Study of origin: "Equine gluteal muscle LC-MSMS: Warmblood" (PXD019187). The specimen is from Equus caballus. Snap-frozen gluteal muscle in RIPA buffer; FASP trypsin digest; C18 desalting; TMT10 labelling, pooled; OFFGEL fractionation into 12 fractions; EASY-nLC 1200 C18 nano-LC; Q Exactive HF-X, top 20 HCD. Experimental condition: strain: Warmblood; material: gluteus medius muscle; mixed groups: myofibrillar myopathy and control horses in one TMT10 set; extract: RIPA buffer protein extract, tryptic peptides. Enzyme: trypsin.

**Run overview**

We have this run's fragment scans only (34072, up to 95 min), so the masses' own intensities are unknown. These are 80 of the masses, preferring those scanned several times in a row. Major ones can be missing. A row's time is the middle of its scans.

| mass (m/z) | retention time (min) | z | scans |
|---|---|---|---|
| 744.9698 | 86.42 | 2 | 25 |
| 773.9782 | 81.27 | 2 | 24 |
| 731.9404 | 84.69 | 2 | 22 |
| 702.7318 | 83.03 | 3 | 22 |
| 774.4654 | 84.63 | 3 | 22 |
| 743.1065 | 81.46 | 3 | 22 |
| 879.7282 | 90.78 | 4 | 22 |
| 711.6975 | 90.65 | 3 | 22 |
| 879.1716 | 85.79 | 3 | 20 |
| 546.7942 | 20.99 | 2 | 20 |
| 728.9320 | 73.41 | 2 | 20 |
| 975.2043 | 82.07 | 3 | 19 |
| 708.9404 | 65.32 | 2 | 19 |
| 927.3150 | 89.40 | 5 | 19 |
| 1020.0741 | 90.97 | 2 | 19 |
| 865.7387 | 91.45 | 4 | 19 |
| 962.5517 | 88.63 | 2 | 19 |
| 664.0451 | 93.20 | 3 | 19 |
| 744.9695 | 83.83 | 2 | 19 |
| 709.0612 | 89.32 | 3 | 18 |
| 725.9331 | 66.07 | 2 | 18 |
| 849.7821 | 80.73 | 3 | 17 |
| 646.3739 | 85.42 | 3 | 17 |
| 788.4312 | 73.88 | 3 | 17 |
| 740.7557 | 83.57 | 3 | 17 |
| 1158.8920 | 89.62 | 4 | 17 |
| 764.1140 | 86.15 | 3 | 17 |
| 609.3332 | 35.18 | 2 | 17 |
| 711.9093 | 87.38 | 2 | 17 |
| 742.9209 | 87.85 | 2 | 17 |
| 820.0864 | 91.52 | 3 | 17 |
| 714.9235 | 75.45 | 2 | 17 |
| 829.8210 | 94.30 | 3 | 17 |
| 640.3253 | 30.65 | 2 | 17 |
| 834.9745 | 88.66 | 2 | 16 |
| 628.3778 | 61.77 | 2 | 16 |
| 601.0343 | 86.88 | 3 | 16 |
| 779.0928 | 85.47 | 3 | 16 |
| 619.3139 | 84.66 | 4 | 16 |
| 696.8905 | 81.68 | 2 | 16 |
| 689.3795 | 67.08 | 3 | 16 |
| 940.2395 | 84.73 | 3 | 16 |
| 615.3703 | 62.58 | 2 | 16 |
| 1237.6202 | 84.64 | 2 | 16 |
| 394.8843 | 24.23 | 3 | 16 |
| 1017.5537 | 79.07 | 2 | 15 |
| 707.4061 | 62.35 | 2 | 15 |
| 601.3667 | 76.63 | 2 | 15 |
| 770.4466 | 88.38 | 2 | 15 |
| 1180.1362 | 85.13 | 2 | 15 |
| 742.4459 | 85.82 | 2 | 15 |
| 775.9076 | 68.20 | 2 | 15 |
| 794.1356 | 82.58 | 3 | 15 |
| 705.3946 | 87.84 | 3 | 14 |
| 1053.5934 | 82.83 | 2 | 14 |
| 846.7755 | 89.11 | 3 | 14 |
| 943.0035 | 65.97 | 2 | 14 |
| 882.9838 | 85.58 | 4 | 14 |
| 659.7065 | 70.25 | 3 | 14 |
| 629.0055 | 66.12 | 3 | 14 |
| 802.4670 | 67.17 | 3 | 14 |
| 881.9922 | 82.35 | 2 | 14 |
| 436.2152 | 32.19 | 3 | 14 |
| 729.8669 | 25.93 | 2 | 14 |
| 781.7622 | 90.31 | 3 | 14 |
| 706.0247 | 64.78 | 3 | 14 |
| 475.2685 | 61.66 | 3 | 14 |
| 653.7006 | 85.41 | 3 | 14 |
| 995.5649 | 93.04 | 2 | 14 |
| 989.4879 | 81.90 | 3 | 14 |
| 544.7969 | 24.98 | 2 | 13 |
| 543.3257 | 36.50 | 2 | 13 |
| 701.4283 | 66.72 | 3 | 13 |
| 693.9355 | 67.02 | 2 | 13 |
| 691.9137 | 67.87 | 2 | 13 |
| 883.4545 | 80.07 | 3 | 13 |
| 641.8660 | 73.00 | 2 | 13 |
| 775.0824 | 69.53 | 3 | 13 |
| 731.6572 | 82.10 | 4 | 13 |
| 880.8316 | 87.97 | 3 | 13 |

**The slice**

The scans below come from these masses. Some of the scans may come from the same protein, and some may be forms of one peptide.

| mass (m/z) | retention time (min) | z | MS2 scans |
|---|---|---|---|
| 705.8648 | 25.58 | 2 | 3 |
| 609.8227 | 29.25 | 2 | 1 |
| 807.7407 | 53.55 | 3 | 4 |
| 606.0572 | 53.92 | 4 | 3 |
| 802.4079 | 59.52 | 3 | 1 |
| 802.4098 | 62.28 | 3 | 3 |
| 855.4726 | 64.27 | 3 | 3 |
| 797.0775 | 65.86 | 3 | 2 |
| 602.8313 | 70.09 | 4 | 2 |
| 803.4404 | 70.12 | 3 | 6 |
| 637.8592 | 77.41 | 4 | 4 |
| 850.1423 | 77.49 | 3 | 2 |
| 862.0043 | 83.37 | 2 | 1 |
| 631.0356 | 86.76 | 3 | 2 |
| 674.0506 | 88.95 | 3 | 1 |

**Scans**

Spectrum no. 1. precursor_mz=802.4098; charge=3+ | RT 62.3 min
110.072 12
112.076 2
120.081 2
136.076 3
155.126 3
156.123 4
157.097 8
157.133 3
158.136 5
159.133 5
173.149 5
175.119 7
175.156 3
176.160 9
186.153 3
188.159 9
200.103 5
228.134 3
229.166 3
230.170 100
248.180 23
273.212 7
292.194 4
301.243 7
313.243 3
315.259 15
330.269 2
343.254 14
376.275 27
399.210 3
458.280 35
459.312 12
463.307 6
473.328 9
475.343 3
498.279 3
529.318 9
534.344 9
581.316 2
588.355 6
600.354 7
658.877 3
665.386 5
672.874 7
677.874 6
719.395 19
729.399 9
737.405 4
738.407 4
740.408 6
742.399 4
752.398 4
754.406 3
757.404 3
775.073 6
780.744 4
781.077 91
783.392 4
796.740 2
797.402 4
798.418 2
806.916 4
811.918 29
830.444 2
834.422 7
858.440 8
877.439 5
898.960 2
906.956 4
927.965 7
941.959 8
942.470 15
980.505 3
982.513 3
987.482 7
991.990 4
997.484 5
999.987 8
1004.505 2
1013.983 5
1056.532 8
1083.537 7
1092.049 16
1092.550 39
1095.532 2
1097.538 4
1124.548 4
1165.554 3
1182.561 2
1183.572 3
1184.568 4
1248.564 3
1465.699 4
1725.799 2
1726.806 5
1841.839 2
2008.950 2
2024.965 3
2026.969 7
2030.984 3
Marked peaks: {"376.275": "y1 +K[TMT6plex]", "783.392": "y4 +MEM[Oxidation]", "343.254": "b1 +[TMT6plex]-I", "458.280": "b2 +D", "529.318": "b3 +A", "600.354": "b4 +A", "729.399": "b5 +E", "858.440": "b6 +E", "987.482": "b7 +E", "672.874": "b8^2+ +K[TMT6plex]", "754.406": "b9^2+ +Y", "811.918": "b10^2+ +D", "877.439": "b11^2+ +M", "941.959": "b12^2+ +E", "459.312": "y2-CH4SO", "588.355": "y3-CH4SO", "719.395": "y4-CH4SO", "834.422": "y5-CH4SO", "997.484": "y6-CH4SO", "315.259": "a1", "830.444": "a6", "781.077": "parent-CH4SO^3+", "796.740": "parent-NH3^3+", "136.076": "imm Y", "230.170": "cleaved tag"}
Call: [TMT6plex]-IDAAEEEK[TMT6plex]YDMEM[Oxidation]K[TMT6plex] (strong)

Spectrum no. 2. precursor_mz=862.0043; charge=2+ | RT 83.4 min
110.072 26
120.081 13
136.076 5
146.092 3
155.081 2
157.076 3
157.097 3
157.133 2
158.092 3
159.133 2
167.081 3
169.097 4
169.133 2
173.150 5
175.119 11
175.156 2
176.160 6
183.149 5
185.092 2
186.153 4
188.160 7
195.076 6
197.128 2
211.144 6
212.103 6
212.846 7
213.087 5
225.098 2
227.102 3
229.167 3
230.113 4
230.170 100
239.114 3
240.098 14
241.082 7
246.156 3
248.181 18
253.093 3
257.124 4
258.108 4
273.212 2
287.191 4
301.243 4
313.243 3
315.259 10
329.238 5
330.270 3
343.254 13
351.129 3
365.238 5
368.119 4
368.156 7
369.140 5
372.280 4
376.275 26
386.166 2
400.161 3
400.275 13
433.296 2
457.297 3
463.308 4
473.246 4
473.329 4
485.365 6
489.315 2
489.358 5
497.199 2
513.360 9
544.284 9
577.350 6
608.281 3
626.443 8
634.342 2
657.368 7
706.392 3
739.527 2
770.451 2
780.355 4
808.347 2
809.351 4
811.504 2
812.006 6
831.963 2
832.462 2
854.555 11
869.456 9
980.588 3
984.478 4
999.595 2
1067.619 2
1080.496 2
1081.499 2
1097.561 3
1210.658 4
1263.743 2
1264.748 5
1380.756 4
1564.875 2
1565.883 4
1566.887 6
Marked peaks: {"376.275": "y1 +K[TMT6plex]", "463.308": "y2 +S", "577.350": "y3 +N", "706.392": "y4 +E", "869.456": "y5 +Y", "984.478": "y6 +D", "1097.561": "y7 +L", "1210.658": "y8 +L", "1380.756": "y10 +GI", "343.254": "b1 +[TMT6plex]-I", "400.275": "b2 +G", "513.360": "b3 +I", "626.443": "b4 +L", "739.527": "b5 +L", "854.555": "b6 +D", "315.259": "a1", "372.280": "a2", "485.365": "a3", "136.076": "imm Y", "230.170": "cleaved tag"}
Call: [TMT6plex]-IGILLDYENSK[TMT6plex] (very strong)

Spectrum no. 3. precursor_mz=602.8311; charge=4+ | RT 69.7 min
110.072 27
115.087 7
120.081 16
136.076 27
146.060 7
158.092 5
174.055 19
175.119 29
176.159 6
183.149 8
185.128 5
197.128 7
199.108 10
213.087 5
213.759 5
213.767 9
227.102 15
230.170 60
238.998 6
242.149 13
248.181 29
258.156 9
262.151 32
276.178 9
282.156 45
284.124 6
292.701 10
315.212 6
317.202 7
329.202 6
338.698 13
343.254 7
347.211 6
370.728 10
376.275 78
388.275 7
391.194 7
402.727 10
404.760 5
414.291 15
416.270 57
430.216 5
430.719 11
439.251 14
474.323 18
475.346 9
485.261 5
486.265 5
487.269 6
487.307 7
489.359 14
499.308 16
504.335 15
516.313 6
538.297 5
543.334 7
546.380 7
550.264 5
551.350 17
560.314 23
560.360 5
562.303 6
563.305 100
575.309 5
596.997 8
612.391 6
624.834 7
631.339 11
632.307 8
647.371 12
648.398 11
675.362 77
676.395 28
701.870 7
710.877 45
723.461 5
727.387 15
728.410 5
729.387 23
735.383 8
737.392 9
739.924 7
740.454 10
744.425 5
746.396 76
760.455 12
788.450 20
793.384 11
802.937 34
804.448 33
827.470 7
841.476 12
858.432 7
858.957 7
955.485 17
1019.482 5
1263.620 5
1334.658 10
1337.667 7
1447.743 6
Marked peaks: {"175.119": "y1 +R", "262.151": "y2 +S", "391.194": "y3 +E", "439.251": "y5^2+ +K[TMT6plex]E", "560.314": "y7^2+ +LE", "624.834": "y8^2+ +E", "675.362": "y9^2+ +T", "710.877": "y10^2+ +A", "746.396": "y11^2+ +A", "802.937": "y12^2+ +I", "317.202": "b1 +[TMT6plex]-S", "416.270": "b2 +V", "563.305": "b3 +M[Oxidation]", "676.395": "b4 +L", "804.448": "b5 +Q", "158.092": "y1-NH3", "701.870": "y10-H2O^2+", "737.392": "y11-H2O^2+", "499.308": "b3-CH4SO", "612.391": "b4-CH4SO", "740.454": "b5-CH4SO", "388.275": "a2", "648.398": "a4", "230.170": "cleaved tag"}
Call: [TMT6plex]-SVM[Oxidation]LQIAATELEK[TMT6plex]EESR (very strong)

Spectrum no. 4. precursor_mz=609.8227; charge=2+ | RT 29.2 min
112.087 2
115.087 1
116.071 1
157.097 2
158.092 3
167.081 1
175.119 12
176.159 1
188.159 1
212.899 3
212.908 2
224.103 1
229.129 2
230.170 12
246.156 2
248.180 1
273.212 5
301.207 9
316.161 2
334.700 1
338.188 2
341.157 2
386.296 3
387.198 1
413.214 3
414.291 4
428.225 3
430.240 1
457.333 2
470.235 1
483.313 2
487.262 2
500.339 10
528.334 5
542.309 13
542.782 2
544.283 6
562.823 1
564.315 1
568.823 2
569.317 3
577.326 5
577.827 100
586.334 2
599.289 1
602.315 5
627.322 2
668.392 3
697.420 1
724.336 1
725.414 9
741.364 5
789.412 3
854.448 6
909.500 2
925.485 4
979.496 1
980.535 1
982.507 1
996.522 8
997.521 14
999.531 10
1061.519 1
Marked peaks: {"175.119": "y1 +R", "246.156": "y2 +A", "430.240": "y4 +PS", "487.262": "y5 +G", "544.283": "y6 +G", "301.207": "b1 +[TMT6plex]-A", "414.291": "b2 +L", "528.334": "b3 +N", "789.412": "b6 +M[Oxidation]GG", "158.092": "y1-NH3", "229.129": "y2-NH3", "316.161": "y3-NH3", "413.214": "y4-NH3", "470.235": "y5-NH3", "627.322": "y7-CH4SO", "741.364": "y8-CH4SO", "854.448": "y9-CH4SO", "668.392": "b5-CH4SO", "725.414": "b6-CH4SO", "909.500": "b8-CH4SO", "980.535": "b9-CH4SO", "273.212": "a1", "386.296": "a2", "500.339": "a3", "577.827": "parent-CH4SO^2+", "112.087": "imm R-NH3", "230.170": "cleaved tag"}
Call: [TMT6plex]-ALNM[Oxidation]GGPSAR (very strong)

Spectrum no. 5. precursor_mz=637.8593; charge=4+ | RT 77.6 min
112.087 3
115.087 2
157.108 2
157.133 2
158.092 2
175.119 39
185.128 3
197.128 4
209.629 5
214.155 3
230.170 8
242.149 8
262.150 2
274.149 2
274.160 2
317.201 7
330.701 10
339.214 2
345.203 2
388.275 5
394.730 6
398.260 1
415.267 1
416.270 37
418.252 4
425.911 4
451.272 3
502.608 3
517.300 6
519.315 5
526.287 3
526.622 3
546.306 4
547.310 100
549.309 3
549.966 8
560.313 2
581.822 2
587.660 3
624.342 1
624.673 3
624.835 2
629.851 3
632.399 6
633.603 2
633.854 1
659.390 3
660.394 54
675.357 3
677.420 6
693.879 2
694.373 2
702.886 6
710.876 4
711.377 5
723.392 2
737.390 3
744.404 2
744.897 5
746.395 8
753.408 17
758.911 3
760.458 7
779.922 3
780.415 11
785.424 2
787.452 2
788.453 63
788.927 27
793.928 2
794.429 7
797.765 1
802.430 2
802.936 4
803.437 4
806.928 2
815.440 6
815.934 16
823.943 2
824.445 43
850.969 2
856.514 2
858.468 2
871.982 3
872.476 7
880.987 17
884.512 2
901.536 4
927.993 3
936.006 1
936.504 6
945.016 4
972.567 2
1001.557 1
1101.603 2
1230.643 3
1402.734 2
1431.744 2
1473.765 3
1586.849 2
Compared with scan 3, this peptide measures about 140.11 Da heavier. Recurring here: scan 3's b1, b2 and y1.
Marked peaks: {"175.119": "y1 +R", "418.252": "y3 +SR", "209.629": "y3^2+", "274.149": "y4^2+ +E", "517.300": "y6^2+ +K[TMT6plex]E", "345.203": "y6^3+", "581.822": "y7^2+ +E", "425.911": "y8^3+ +L", "702.886": "y9^2+ +E", "753.408": "y10^2+ +T", "502.608": "y10^3+", "788.927": "y11^2+ +A", "526.287": "y11^3+", "824.445": "y12^2+ +A", "549.966": "y12^3+", "880.987": "y13^2+ +I", "587.660": "y13^3+", "945.016": "y14^2+ +Q", "317.201": "b1 +[TMT6plex]-S", "416.270": "b2 +V", "547.310": "b3 +M", "660.394": "b4 +L", "788.453": "b5 +Q", "901.536": "b6 +I", "972.567": "b7 +A", "1001.557": "b14^2+", "157.108": "y1-H2O", "158.092": "y1-NH3", "629.851": "y8-NH3^2+", "693.879": "y9-H2O^2+", "694.373": "y9-NH3^2+", "744.404": "y10-H2O^2+", "744.897": "y10-NH3^2+", "779.922": "y11-H2O^2+", "780.415": "y11-NH3^2+", "815.440": "y12-H2O^2+", "815.934": "y12-NH3^2+", "871.982": "y13-H2O^2+", "872.476": "y13-NH3^2+", "936.006": "y14-H2O^2+", "936.504": "y14-NH3^2+", "398.260": "b2-H2O", "884.512": "b6-NH3", "388.275": "a2", "519.315": "a3", "632.399": "a4", "760.458": "a5", "633.603": "parent-NH3^4+", "157.133": "IA-CO internal", "185.128": "IA internal", "214.155": "LQ-CO internal", "242.149": "LQ internal", "112.087": "imm R-NH3", "230.170": "cleaved tag", "526.622": "y11^3+ iso1", "633.854": "parent-NH3^4+ iso1"}
Call: [TMT6plex]-SVMLQIAATELEK[TMT6plex]EESRR (very strong)

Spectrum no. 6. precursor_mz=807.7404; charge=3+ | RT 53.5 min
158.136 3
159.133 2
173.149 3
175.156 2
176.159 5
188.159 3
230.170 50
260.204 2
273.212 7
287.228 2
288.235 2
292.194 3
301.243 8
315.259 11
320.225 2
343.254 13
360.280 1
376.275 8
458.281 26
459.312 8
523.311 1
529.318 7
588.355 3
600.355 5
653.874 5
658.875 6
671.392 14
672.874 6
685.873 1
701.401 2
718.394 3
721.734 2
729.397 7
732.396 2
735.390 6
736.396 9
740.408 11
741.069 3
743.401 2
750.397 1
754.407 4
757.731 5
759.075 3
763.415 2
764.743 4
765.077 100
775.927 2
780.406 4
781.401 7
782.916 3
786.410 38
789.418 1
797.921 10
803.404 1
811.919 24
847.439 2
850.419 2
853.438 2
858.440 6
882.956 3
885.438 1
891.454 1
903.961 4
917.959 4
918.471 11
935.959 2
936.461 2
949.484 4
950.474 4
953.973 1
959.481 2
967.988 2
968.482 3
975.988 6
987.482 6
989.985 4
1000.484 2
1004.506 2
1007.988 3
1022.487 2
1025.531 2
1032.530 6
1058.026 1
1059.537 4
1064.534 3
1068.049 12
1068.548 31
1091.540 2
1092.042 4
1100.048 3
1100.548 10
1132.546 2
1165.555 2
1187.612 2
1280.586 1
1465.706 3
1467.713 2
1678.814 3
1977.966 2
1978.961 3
Against scan 1, this peptide measures about 15.99 Da heavier. The peaks in common include scan 1's b4, b5, b6, b7, b8^2+, b9^2+, b10^2+ and y1. Shifted by that mass, divided by the ion's charge: scan 1's b11^2+ to 885.438.
Marked peaks: {"376.275": "y1 +K[TMT6plex]", "523.311": "y2 +M[Oxidation]", "343.254": "b1 +[TMT6plex]-I", "458.281": "b2 +D", "529.318": "b3 +A", "600.355": "b4 +A", "729.397": "b5 +E", "858.440": "b6 +E", "987.482": "b7 +E", "672.874": "b8^2+ +K[TMT6plex]", "754.407": "b9^2+ +Y", "811.919": "b10^2+ +D", "885.438": "b11^2+ +M[Oxidation]", "459.312": "y2-CH4SO", "588.355": "y3-CH4SO", "735.390": "y4-CH4SO", "850.419": "y5-CH4SO", "803.404": "b10-NH3^2+", "315.259": "a1", "701.401": "a5", "959.481": "a7", "786.410": "parent-CH4SO^3+", "230.170": "cleaved tag"}
Call: [TMT6plex]-IDAAEEEK[TMT6plex]YDM[Oxidation]EM[Oxidation]K[TMT6plex] (very strong)

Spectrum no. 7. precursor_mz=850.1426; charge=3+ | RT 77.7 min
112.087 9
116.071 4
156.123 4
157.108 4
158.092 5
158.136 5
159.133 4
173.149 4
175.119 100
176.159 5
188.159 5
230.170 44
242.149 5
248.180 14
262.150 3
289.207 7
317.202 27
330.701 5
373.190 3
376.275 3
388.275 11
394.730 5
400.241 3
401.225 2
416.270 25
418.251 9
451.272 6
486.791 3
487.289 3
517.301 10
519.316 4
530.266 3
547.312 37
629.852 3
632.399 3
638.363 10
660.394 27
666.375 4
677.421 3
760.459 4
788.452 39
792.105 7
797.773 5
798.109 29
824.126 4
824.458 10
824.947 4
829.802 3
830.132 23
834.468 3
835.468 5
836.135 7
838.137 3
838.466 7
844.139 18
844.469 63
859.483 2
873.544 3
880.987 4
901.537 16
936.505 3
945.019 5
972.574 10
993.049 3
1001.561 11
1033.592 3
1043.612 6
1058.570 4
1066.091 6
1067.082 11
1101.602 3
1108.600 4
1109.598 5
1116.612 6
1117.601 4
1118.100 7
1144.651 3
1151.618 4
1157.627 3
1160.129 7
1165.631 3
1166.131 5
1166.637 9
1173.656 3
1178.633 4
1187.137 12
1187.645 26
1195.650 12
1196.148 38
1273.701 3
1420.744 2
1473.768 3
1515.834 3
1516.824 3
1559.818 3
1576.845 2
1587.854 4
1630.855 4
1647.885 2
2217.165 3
Same neutral mass as scan 5, at another charge and at about the same time. Recurring here: that scan's b6, b7, b14^2+, y1, y3, y6^2+, y13^2+ and y14^2+.
Marked peaks: {"175.119": "y1 +R", "418.251": "y3 +SR", "1033.592": "y6 +K[TMT6plex]EE", "517.301": "y6^2+", "638.363": "y8^2+ +LE", "1576.845": "y11 +ATE", "1647.885": "y12 +A", "880.987": "y13^2+ +I", "945.019": "y14^2+ +Q", "1067.082": "y16^2+ +ML", "1116.612": "y17^2+ +V", "317.202": "b1 +[TMT6plex]-S", "416.270": "b2 +V", "547.312": "b3 +M", "660.394": "b4 +L", "788.452": "b5 +Q", "901.537": "b6 +I", "972.574": "b7 +A", "1043.612": "b8 +A", "1144.651": "b9 +T", "1273.701": "b10 +E", "1515.834": "b12 +LE", "1001.561": "b14^2+ +K[TMT6plex]E", "1066.091": "b15^2+ +E", "1109.598": "b16^2+ +S", "1187.645": "b17^2+ +R", "157.108": "y1-H2O", "158.092": "y1-NH3", "400.241": "y3-H2O", "401.225": "y3-NH3", "530.266": "y4-NH3", "629.852": "y8-NH3^2+", "1559.818": "y11-NH3", "1630.855": "y12-NH3", "936.505": "y14-NH3^2+", "1058.570": "y16-NH3^2+", "993.049": "b14-NH3^2+", "289.207": "a1", "388.275": "a2", "519.316": "a3", "632.399": "a4", "760.459": "a5", "873.544": "a6", "844.139": "parent-H2O^3+", "844.469": "parent-NH3^3+", "242.149": "LQ internal", "373.190": "MLQ internal", "112.087": "imm R-NH3", "230.170": "cleaved tag", "1516.824": "b12 iso1"}
Call: [TMT6plex]-SVMLQIAATELEK[TMT6plex]EESRR (very strong)

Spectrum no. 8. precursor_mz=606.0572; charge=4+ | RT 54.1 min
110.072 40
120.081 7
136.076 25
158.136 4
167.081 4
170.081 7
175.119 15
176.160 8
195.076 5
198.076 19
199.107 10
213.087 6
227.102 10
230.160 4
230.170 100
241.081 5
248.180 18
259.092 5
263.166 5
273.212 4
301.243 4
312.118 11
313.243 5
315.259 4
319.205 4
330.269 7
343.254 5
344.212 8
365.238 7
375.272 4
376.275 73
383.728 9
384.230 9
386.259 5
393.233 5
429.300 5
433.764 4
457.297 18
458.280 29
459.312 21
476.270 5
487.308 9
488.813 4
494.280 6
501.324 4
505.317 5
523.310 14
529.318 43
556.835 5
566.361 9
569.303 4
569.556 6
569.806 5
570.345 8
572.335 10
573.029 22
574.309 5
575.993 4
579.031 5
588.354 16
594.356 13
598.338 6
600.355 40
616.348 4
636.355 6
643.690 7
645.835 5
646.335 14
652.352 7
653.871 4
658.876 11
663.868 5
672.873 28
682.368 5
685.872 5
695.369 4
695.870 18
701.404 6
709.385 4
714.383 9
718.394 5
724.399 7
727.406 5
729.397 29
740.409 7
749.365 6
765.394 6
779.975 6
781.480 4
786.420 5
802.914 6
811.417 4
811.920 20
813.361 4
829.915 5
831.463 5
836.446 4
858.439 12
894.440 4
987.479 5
Same neutral mass as scan 6, in a different charge state. Shared peaks include scan 6's b4, b5, b6, b7, b8^2+, b10^2+, y1 and y2.
Marked peaks: {"376.275": "y1 +K[TMT6plex]", "523.310": "y2 +M[Oxidation]", "652.352": "y3 +E", "343.254": "b1 +[TMT6plex]-I", "458.280": "b2 +D", "529.318": "b3 +A", "600.355": "b4 +A", "729.397": "b5 +E", "858.439": "b6 +E", "987.479": "b7 +E", "672.873": "b8^2+ +K[TMT6plex]", "811.920": "b10^2+ +YD", "459.312": "y2-CH4SO", "588.354": "y3-CH4SO", "663.868": "b8-H2O^2+", "802.914": "b10-H2O^2+", "315.259": "a1", "501.324": "a3", "701.404": "a5", "598.338": "EEK[TMT6plex]-H2O internal", "616.348": "EEK[TMT6plex] internal", "636.355": "K[TMT6plex]YD internal", "765.394": "EK[TMT6plex]YD internal", "136.076": "imm Y", "230.170": "cleaved tag"}
Call: [TMT6plex]-IDAAEEEK[TMT6plex]YDM[Oxidation]EM[Oxidation]K[TMT6plex] (very strong)

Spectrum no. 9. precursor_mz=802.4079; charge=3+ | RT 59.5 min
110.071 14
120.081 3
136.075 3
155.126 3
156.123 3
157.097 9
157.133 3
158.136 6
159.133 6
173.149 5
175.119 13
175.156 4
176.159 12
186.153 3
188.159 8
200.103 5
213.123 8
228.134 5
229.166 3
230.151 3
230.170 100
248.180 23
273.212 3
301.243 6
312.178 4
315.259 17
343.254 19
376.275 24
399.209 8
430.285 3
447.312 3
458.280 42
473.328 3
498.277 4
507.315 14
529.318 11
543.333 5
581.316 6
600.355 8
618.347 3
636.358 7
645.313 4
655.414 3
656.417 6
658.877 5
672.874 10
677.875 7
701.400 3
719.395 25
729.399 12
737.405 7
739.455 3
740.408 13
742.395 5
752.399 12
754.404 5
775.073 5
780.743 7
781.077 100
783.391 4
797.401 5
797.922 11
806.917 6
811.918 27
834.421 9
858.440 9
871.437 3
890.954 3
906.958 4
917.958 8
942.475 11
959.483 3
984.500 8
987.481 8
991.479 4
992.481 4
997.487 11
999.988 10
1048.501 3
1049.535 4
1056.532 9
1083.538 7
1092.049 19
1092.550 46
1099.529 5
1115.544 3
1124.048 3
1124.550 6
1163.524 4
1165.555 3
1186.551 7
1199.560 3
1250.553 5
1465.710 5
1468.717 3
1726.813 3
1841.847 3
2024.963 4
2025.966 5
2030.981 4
Same precursor as scan 1, but 3 min earlier. A modification may sit on another residue here, which would move the fragments between the two sites. The peaks in common include that scan's b5, b6, b7, b8^2+, b9^2+, b10^2+, y1 and y4.
Marked peaks: {"376.275": "y1 +K[TMT6plex]", "507.315": "y2 +M", "636.358": "y3 +E", "783.391": "y4 +M[Oxidation]", "343.254": "b1 +[TMT6plex]-I", "458.280": "b2 +D", "529.318": "b3 +A", "600.355": "b4 +A", "729.399": "b5 +E", "858.440": "b6 +E", "987.481": "b7 +E", "672.874": "b8^2+ +K[TMT6plex]", "754.404": "b9^2+ +Y", "811.918": "b10^2+ +D", "618.347": "y3-H2O", "719.395": "y4-CH4SO", "834.421": "y5-CH4SO", "997.487": "y6-CH4SO", "315.259": "a1", "430.285": "a2", "701.400": "a5", "959.483": "a7", "781.077": "parent-CH4SO^3+", "136.075": "imm Y", "230.170": "cleaved tag"}
Call: [TMT6plex]-IDAAEEEK[TMT6plex]YDM[Oxidation]EMK[TMT6plex] (very strong)

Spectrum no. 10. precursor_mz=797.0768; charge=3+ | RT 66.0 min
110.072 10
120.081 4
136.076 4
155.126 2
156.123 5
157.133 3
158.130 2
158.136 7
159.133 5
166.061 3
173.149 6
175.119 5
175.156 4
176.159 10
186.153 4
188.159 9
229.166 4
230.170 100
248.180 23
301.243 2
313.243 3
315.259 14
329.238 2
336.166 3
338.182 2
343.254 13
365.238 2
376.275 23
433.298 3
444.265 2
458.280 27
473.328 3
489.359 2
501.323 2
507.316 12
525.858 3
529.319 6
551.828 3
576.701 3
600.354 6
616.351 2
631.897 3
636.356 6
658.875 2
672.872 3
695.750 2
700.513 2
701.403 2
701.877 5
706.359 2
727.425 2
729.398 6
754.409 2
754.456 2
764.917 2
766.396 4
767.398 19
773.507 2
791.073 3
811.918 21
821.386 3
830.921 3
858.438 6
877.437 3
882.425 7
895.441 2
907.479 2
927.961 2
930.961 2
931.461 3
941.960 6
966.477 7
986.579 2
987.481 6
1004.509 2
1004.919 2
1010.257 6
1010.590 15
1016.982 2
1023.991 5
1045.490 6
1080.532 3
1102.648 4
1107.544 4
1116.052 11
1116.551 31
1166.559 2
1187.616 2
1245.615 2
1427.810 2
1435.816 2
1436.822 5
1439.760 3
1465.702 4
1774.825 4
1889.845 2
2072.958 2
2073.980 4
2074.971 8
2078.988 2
Against scan 9, this peptide measures about 15.99 Da lighter. The peaks in common include scan 9's b6, b7, b8^2+, b9^2+, b10^2+, y1, y2 and y3. Moved by the same mass: that scan's y4 to 767.398.
Marked peaks: {"376.275": "y1 +K[TMT6plex]", "507.316": "y2 +M", "636.356": "y3 +E", "767.398": "y4 +M", "882.425": "y5 +D", "1045.490": "y6 +Y", "701.877": "y7^2+ +K[TMT6plex]", "766.396": "y8^2+ +E", "830.921": "y9^2+ +E", "895.441": "y10^2+ +E", "930.961": "y11^2+ +A", "966.477": "y12^2+ +A", "1023.991": "y13^2+ +D", "343.254": "b1 +[TMT6plex]-I", "458.280": "b2 +D", "529.319": "b3 +A", "600.354": "b4 +A", "729.398": "b5 +E", "858.438": "b6 +E", "987.481": "b7 +E", "672.872": "b8^2+ +K[TMT6plex]", "754.409": "b9^2+ +Y", "811.918": "b10^2+ +D", "877.437": "b11^2+ +M", "941.960": "b12^2+ +E", "315.259": "a1", "501.323": "a3", "701.403": "a5", "791.073": "parent-H2O^3+", "616.351": "EEK[TMT6plex] internal", "136.076": "imm Y", "230.170": "cleaved tag", "931.461": "y11^2+ iso1"}
Call: [TMT6plex]-IDAAEEEK[TMT6plex]YDMEMK[TMT6plex] (very strong)

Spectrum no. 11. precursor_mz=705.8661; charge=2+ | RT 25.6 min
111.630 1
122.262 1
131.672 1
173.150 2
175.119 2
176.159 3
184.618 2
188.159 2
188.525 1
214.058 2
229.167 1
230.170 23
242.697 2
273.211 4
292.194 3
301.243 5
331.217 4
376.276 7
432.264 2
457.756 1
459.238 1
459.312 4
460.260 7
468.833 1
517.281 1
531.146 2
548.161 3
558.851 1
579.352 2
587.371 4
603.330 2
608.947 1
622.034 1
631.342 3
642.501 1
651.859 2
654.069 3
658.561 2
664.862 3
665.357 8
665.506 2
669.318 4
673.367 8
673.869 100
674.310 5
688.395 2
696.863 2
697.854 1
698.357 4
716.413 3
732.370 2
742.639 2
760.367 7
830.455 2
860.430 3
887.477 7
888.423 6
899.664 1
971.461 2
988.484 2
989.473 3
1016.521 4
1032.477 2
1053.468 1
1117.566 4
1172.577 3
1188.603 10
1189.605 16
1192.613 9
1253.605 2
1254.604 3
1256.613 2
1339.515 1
Marked peaks: {"376.276": "y1 +K[TMT6plex]", "331.217": "b1 +[TMT6plex]-T", "460.260": "b2 +E", "517.281": "b3 +G", "760.367": "b5 +NE", "888.423": "b6 +Q", "459.312": "y2-CH4SO", "587.371": "y3-CH4SO", "716.413": "y4-CH4SO", "830.455": "y5-CH4SO", "887.477": "y6-CH4SO", "1016.521": "y7-CH4SO", "971.461": "b7-CH4SO", "432.264": "a2", "732.370": "a5", "860.430": "a6", "673.869": "parent-CH4SO^2+", "696.863": "parent-H2O^2+", "230.170": "cleaved tag"}
Call: [TMT6plex]-TEGNEQM[Oxidation]K[TMT6plex] (strong)

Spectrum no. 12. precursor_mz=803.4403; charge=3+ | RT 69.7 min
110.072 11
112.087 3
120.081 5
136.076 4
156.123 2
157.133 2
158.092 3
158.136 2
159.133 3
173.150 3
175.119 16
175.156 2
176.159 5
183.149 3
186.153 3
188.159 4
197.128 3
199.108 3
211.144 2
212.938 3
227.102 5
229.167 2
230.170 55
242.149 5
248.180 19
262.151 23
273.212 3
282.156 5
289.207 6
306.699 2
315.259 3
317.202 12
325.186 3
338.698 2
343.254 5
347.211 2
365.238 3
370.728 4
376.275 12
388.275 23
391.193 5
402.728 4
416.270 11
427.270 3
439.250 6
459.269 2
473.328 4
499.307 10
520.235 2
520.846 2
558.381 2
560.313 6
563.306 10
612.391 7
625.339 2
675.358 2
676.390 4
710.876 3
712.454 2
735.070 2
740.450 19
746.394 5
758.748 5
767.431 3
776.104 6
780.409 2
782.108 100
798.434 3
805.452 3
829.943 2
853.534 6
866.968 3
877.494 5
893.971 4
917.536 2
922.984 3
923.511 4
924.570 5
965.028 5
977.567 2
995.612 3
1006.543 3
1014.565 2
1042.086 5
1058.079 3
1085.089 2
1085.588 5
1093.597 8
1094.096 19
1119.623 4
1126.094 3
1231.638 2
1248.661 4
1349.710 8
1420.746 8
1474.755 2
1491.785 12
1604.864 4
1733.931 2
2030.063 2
The same neutral mass as scan 3, in a different charge state and at about the same time. Shared peaks include that scan's y1, y2, y3, y5^2+, y7^2+, y9^2+, y10^2+ and y11^2+.
Marked peaks: {"175.119": "y1 +R", "262.151": "y2 +S", "391.193": "y3 +E", "520.235": "y4 +E", "877.494": "y5 +K[TMT6plex]", "439.250": "y5^2+", "1006.543": "y6 +E", "1119.623": "y7 +L", "560.313": "y7^2+", "1248.661": "y8 +E", "1349.710": "y9 +T", "675.358": "y9^2+", "1420.746": "y10 +A", "710.876": "y10^2+", "1491.785": "y11 +A", "746.394": "y11^2+", "1604.864": "y12 +I", "866.968": "y13^2+ +Q", "923.511": "y14^2+ +L", "317.202": "b1 +[TMT6plex]-S", "416.270": "b2 +V", "563.306": "b3 +M[Oxidation]", "676.390": "b4 +L", "917.536": "b6 +QI", "158.092": "y1-NH3", "1231.638": "y8-NH3", "1474.755": "y11-NH3", "499.307": "b3-CH4SO", "612.391": "b4-CH4SO", "740.450": "b5-CH4SO", "853.534": "b6-CH4SO", "924.570": "b7-CH4SO", "995.612": "b8-CH4SO", "289.207": "a1", "388.275": "a2", "782.108": "parent-CH4SO^3+", "112.087": "imm R-NH3", "230.170": "cleaved tag"}
Call: [TMT6plex]-SVM[Oxidation]LQIAATELEK[TMT6plex]EESR (very strong)

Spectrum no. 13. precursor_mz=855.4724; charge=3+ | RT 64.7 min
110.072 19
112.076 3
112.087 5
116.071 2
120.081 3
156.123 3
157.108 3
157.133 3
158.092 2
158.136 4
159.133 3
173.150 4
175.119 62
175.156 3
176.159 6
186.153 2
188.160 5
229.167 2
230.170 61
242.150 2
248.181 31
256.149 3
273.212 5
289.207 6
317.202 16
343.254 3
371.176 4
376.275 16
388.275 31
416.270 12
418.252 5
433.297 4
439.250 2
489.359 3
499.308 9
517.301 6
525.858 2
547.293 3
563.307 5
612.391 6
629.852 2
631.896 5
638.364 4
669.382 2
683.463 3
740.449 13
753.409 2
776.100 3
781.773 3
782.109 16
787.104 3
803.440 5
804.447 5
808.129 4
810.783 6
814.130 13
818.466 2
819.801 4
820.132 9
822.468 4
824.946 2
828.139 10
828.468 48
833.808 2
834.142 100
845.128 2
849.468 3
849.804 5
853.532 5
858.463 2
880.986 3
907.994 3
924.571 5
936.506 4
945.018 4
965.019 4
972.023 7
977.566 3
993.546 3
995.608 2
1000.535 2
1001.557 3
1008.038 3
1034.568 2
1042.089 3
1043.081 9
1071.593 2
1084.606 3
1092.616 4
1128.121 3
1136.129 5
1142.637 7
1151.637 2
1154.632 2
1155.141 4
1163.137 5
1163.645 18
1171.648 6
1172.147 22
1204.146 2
Against scan 5, this peptide measures about 15.99 Da heavier. Recurring here: scan 5's b1, b2, y1, y3, y6^2+, y10^2+, y13^2+ and y14^2+. Shifted by that mass: that scan's b3 to 563.307, b5 to 804.447.
Marked peaks: {"175.119": "y1 +R", "418.252": "y3 +SR", "547.293": "y4 +E", "517.301": "y6^2+ +K[TMT6plex]E", "638.364": "y8^2+ +LE", "753.409": "y10^2+ +TE", "880.986": "y13^2+ +IAA", "945.018": "y14^2+ +Q", "1001.557": "y15^2+ +L", "317.202": "b1 +[TMT6plex]-S", "416.270": "b2 +V", "563.307": "b3 +M[Oxidation]", "804.447": "b5 +LQ", "157.108": "y1-H2O", "158.092": "y1-NH3", "629.852": "y8-NH3^2+", "936.506": "y14-NH3^2+", "499.308": "b3-CH4SO", "612.391": "b4-CH4SO", "740.449": "b5-CH4SO", "853.532": "b6-CH4SO", "924.571": "b7-CH4SO", "995.608": "b8-CH4SO", "1142.637": "b9-H2O", "289.207": "a1", "388.275": "a2", "834.142": "parent-CH4SO^3+", "849.468": "parent-H2O^3+", "849.804": "parent-NH3^3+", "112.087": "imm R-NH3", "230.170": "cleaved tag"}
Call: [TMT6plex]-SVM[Oxidation]LQIAATELEK[TMT6plex]EESRR (very strong)

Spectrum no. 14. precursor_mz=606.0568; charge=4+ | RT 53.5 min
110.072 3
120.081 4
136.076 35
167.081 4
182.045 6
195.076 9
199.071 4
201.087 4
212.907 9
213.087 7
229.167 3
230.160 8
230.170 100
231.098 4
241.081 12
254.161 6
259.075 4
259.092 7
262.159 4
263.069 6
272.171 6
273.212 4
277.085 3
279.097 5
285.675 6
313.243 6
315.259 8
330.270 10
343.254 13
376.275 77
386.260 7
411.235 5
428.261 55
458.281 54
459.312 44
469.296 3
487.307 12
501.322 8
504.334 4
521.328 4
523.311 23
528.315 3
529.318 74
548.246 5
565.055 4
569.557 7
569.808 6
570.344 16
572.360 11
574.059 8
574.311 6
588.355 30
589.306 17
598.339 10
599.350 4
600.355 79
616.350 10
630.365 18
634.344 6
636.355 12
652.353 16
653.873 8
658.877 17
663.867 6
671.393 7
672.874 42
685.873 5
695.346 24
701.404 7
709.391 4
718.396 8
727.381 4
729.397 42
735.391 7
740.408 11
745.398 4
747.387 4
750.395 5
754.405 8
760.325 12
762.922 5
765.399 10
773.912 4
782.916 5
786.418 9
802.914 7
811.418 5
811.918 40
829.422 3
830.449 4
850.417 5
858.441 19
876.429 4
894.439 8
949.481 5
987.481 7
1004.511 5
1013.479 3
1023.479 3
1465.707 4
The same neutral mass as scan 6, at another charge and at about the same time. Recurring here: scan 6's b5, b6, b7, b8^2+, b9^2+, b10^2+, y1 and y2.
Marked peaks: {"376.275": "y1 +K[TMT6plex]", "523.311": "y2 +M[Oxidation]", "262.159": "y2^2+", "652.353": "y3 +E", "343.254": "b1 +[TMT6plex]-I", "458.281": "b2 +D", "529.318": "b3 +A", "600.355": "b4 +A", "729.397": "b5 +E", "858.441": "b6 +E", "987.481": "b7 +E", "672.874": "b8^2+ +K[TMT6plex]", "754.405": "b9^2+ +Y", "811.918": "b10^2+ +D", "1023.479": "b13^2+ +M[Oxidation]EM[Oxidation]", "459.312": "y2-CH4SO", "230.160": "y2-CH4SO^2+", "588.355": "y3-CH4SO", "634.344": "y3-H2O", "735.391": "y4-CH4SO", "850.417": "y5-CH4SO", "1013.479": "y6-CH4SO", "663.867": "b8-H2O^2+", "745.398": "b9-H2O^2+", "802.914": "b10-H2O^2+", "876.429": "b11-H2O^2+", "315.259": "a1", "501.322": "a3", "572.360": "a4", "701.404": "a5", "830.449": "a6", "201.087": "AE internal", "231.098": "EE-CO internal", "241.081": "EE-H2O internal", "259.075": "M[Oxidation]E-H2O internal", "259.092": "EE internal", "263.069": "DM[Oxidation] internal", "277.085": "M[Oxidation]E internal", "279.097": "YD internal", "469.296": "EK[TMT6plex]-H2O internal", "487.307": "EK[TMT6plex] internal", "521.328": "K[TMT6plex]Y internal", "598.339": "EEK[TMT6plex]-H2O internal", "616.350": "EEK[TMT6plex] internal", "636.355": "K[TMT6plex]YD internal", "765.399": "EK[TMT6plex]YD internal", "136.076": "imm Y", "230.170": "cleaved tag"}
Call: [TMT6plex]-IDAAEEEK[TMT6plex]YDM[Oxidation]EM[Oxidation]K[TMT6plex] (very strong)

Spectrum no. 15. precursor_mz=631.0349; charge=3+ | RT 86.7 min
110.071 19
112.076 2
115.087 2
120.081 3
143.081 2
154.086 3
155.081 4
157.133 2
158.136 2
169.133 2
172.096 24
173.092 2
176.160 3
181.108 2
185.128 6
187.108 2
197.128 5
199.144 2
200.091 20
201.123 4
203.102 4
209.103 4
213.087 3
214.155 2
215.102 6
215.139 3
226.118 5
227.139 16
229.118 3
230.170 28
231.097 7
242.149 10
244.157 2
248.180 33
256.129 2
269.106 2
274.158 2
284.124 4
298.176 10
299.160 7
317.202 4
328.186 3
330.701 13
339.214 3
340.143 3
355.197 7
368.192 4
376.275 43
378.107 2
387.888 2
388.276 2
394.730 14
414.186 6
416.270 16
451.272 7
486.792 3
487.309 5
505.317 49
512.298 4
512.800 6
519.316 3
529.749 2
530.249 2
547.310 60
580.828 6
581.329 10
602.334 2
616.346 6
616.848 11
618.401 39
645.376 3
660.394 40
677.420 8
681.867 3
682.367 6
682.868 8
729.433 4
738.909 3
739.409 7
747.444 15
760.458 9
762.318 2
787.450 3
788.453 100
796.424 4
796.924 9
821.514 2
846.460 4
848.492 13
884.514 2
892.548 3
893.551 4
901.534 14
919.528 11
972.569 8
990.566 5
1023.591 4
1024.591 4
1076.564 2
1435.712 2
Compared with scan 7, this peptide measures about 657.32 Da lighter. Recurring here: scan 7's b1, b2, b3, b4, b5, b6 and b7. Moved by the same mass: that scan's y6 to 376.275 (y1 here), y11 to 919.528 (y6 here), y12 to 990.566 (y7 here).
Marked peaks: {"376.275": "y1 +K[TMT6plex]", "505.317": "y2 +E", "618.401": "y3 +L", "747.444": "y4 +E", "848.492": "y5 +T", "919.528": "y6 +A", "990.566": "y7 +A", "317.202": "b1 +[TMT6plex]-S", "416.270": "b2 +V", "547.310": "b3 +M", "660.394": "b4 +L", "788.453": "b5 +Q", "901.534": "b6 +I", "972.569": "b7 +A", "487.309": "y2-H2O", "244.157": "y2-H2O^2+", "729.433": "y4-H2O", "884.514": "b6-NH3", "388.276": "a2", "519.316": "a3", "760.458": "a5", "115.087": "AA-CO internal", "143.081": "AA internal", "155.081": "AT-H2O internal", "157.133": "IA-CO internal", "173.092": "AT internal", "185.128": "IA internal", "203.102": "TE-CO internal", "213.087": "TE-H2O internal", "214.155": "LQ-CO internal", "231.097": "TE internal", "242.149": "LQ internal", "230.170": "cleaved tag"}
Call: [TMT6plex]-SVMLQIAATELEK[TMT6plex] (very strong)

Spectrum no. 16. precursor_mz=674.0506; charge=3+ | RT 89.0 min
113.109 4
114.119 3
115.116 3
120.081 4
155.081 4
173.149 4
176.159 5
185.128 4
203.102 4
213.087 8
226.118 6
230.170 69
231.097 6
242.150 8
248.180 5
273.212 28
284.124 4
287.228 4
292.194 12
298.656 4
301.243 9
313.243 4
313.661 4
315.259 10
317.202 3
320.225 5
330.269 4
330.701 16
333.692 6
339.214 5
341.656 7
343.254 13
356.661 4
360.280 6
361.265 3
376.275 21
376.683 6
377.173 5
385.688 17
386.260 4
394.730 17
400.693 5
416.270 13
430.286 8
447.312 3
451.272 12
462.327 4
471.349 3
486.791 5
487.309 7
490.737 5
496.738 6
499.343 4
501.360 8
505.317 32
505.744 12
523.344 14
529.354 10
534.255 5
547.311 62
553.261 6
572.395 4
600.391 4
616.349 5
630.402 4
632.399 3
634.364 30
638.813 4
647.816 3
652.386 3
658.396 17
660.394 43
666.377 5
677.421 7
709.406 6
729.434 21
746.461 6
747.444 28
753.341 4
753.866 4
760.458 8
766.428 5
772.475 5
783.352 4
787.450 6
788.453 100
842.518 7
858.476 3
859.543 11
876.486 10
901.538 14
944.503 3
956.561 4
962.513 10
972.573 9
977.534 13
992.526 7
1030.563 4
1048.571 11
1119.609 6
Compared with scan 15, this peptide measures about 129.05 Da heavier. Recurring here: that scan's b1, b2, b3, b4, b5, b6 and b7. Shifted by that mass: that scan's y1 to 505.317 (y2 here), y2 to 634.364 (y3 here), y3 to 747.444 (y4 here), y4 to 876.486 (y5 here), y5 to 977.534 (y6 here).
Marked peaks: {"505.317": "y2 +K[TMT6plex]E", "634.364": "y3 +E", "747.444": "y4 +L", "876.486": "y5 +E", "977.534": "y6 +T", "1048.571": "y7 +A", "1119.609": "y8 +A", "317.202": "b1 +[TMT6plex]-S", "416.270": "b2 +V", "547.311": "b3 +M", "660.394": "b4 +L", "788.453": "b5 +Q", "901.538": "b6 +I", "972.573": "b7 +A", "487.309": "y2-H2O", "616.349": "y3-H2O", "729.434": "y4-H2O", "858.476": "y5-H2O", "1030.563": "y7-H2O", "632.399": "a4", "760.458": "a5", "185.128": "IA internal", "203.102": "TE-CO internal", "213.087": "TE-H2O internal", "231.097": "TE internal", "242.150": "LQ internal", "600.391": "LEK[TMT6plex] internal", "230.170": "cleaved tag"}
Call: [TMT6plex]-SVMLQIAATELEK[TMT6plex]E (very strong)

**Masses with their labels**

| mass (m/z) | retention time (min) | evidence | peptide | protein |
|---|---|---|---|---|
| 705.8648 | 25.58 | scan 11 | [TMT6plex]-TEGNEQM[Oxidation]K[TMT6plex] | SGTA |
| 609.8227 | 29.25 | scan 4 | [TMT6plex]-ALNM[Oxidation]GGPSAR | FSD2 |
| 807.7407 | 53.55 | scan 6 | [TMT6plex]-IDAAEEEK[TMT6plex]YDM[Oxidation]EM[Oxidation]K[TMT6plex] | SYT8 |
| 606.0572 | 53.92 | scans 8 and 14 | [TMT6plex]-IDAAEEEK[TMT6plex]YDM[Oxidation]EM[Oxidation]K[TMT6plex] | SYT8 |
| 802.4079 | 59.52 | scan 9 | [TMT6plex]-IDAAEEEK[TMT6plex]YDM[Oxidation]EMK[TMT6plex] | SYT8 |
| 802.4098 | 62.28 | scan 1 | [TMT6plex]-IDAAEEEK[TMT6plex]YDMEM[Oxidation]K[TMT6plex] | SYT8 |
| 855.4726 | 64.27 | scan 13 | [TMT6plex]-SVM[Oxidation]LQIAATELEK[TMT6plex]EESRR | SYT8 |
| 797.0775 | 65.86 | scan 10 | [TMT6plex]-IDAAEEEK[TMT6plex]YDMEMK[TMT6plex] | SYT8 |
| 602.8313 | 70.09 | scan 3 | [TMT6plex]-SVM[Oxidation]LQIAATELEK[TMT6plex]EESR | SYT8 |
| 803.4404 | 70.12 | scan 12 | [TMT6plex]-SVM[Oxidation]LQIAATELEK[TMT6plex]EESR | SYT8 |
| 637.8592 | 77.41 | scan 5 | [TMT6plex]-SVMLQIAATELEK[TMT6plex]EESRR | SYT8 |
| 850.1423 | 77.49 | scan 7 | [TMT6plex]-SVMLQIAATELEK[TMT6plex]EESRR | SYT8 |
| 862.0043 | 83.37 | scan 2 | [TMT6plex]-IGILLDYENSK[TMT6plex] | FSD2 |
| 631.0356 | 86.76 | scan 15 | [TMT6plex]-SVMLQIAATELEK[TMT6plex] | SYT8 |
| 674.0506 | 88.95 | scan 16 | [TMT6plex]-SVMLQIAATELEK[TMT6plex]E | SYT8 |

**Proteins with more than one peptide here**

- Scans 1, 3, 5, 6, 7, 8, 9, 10, 12, 13, 14, 15 and 16: 5 peptides of Troponin I, cardiac muscle (SYT8, A0A9L0RPV1). These scans cover residues 315-332 and 367-380 of its 477 residues.
- Scans 2 and 4: 2 peptides of Fibronectin type III and SPRY domain containing 2 (FSD2, F6X2R5). These scans cover residues 547-556 and 692-702 of its 752 residues.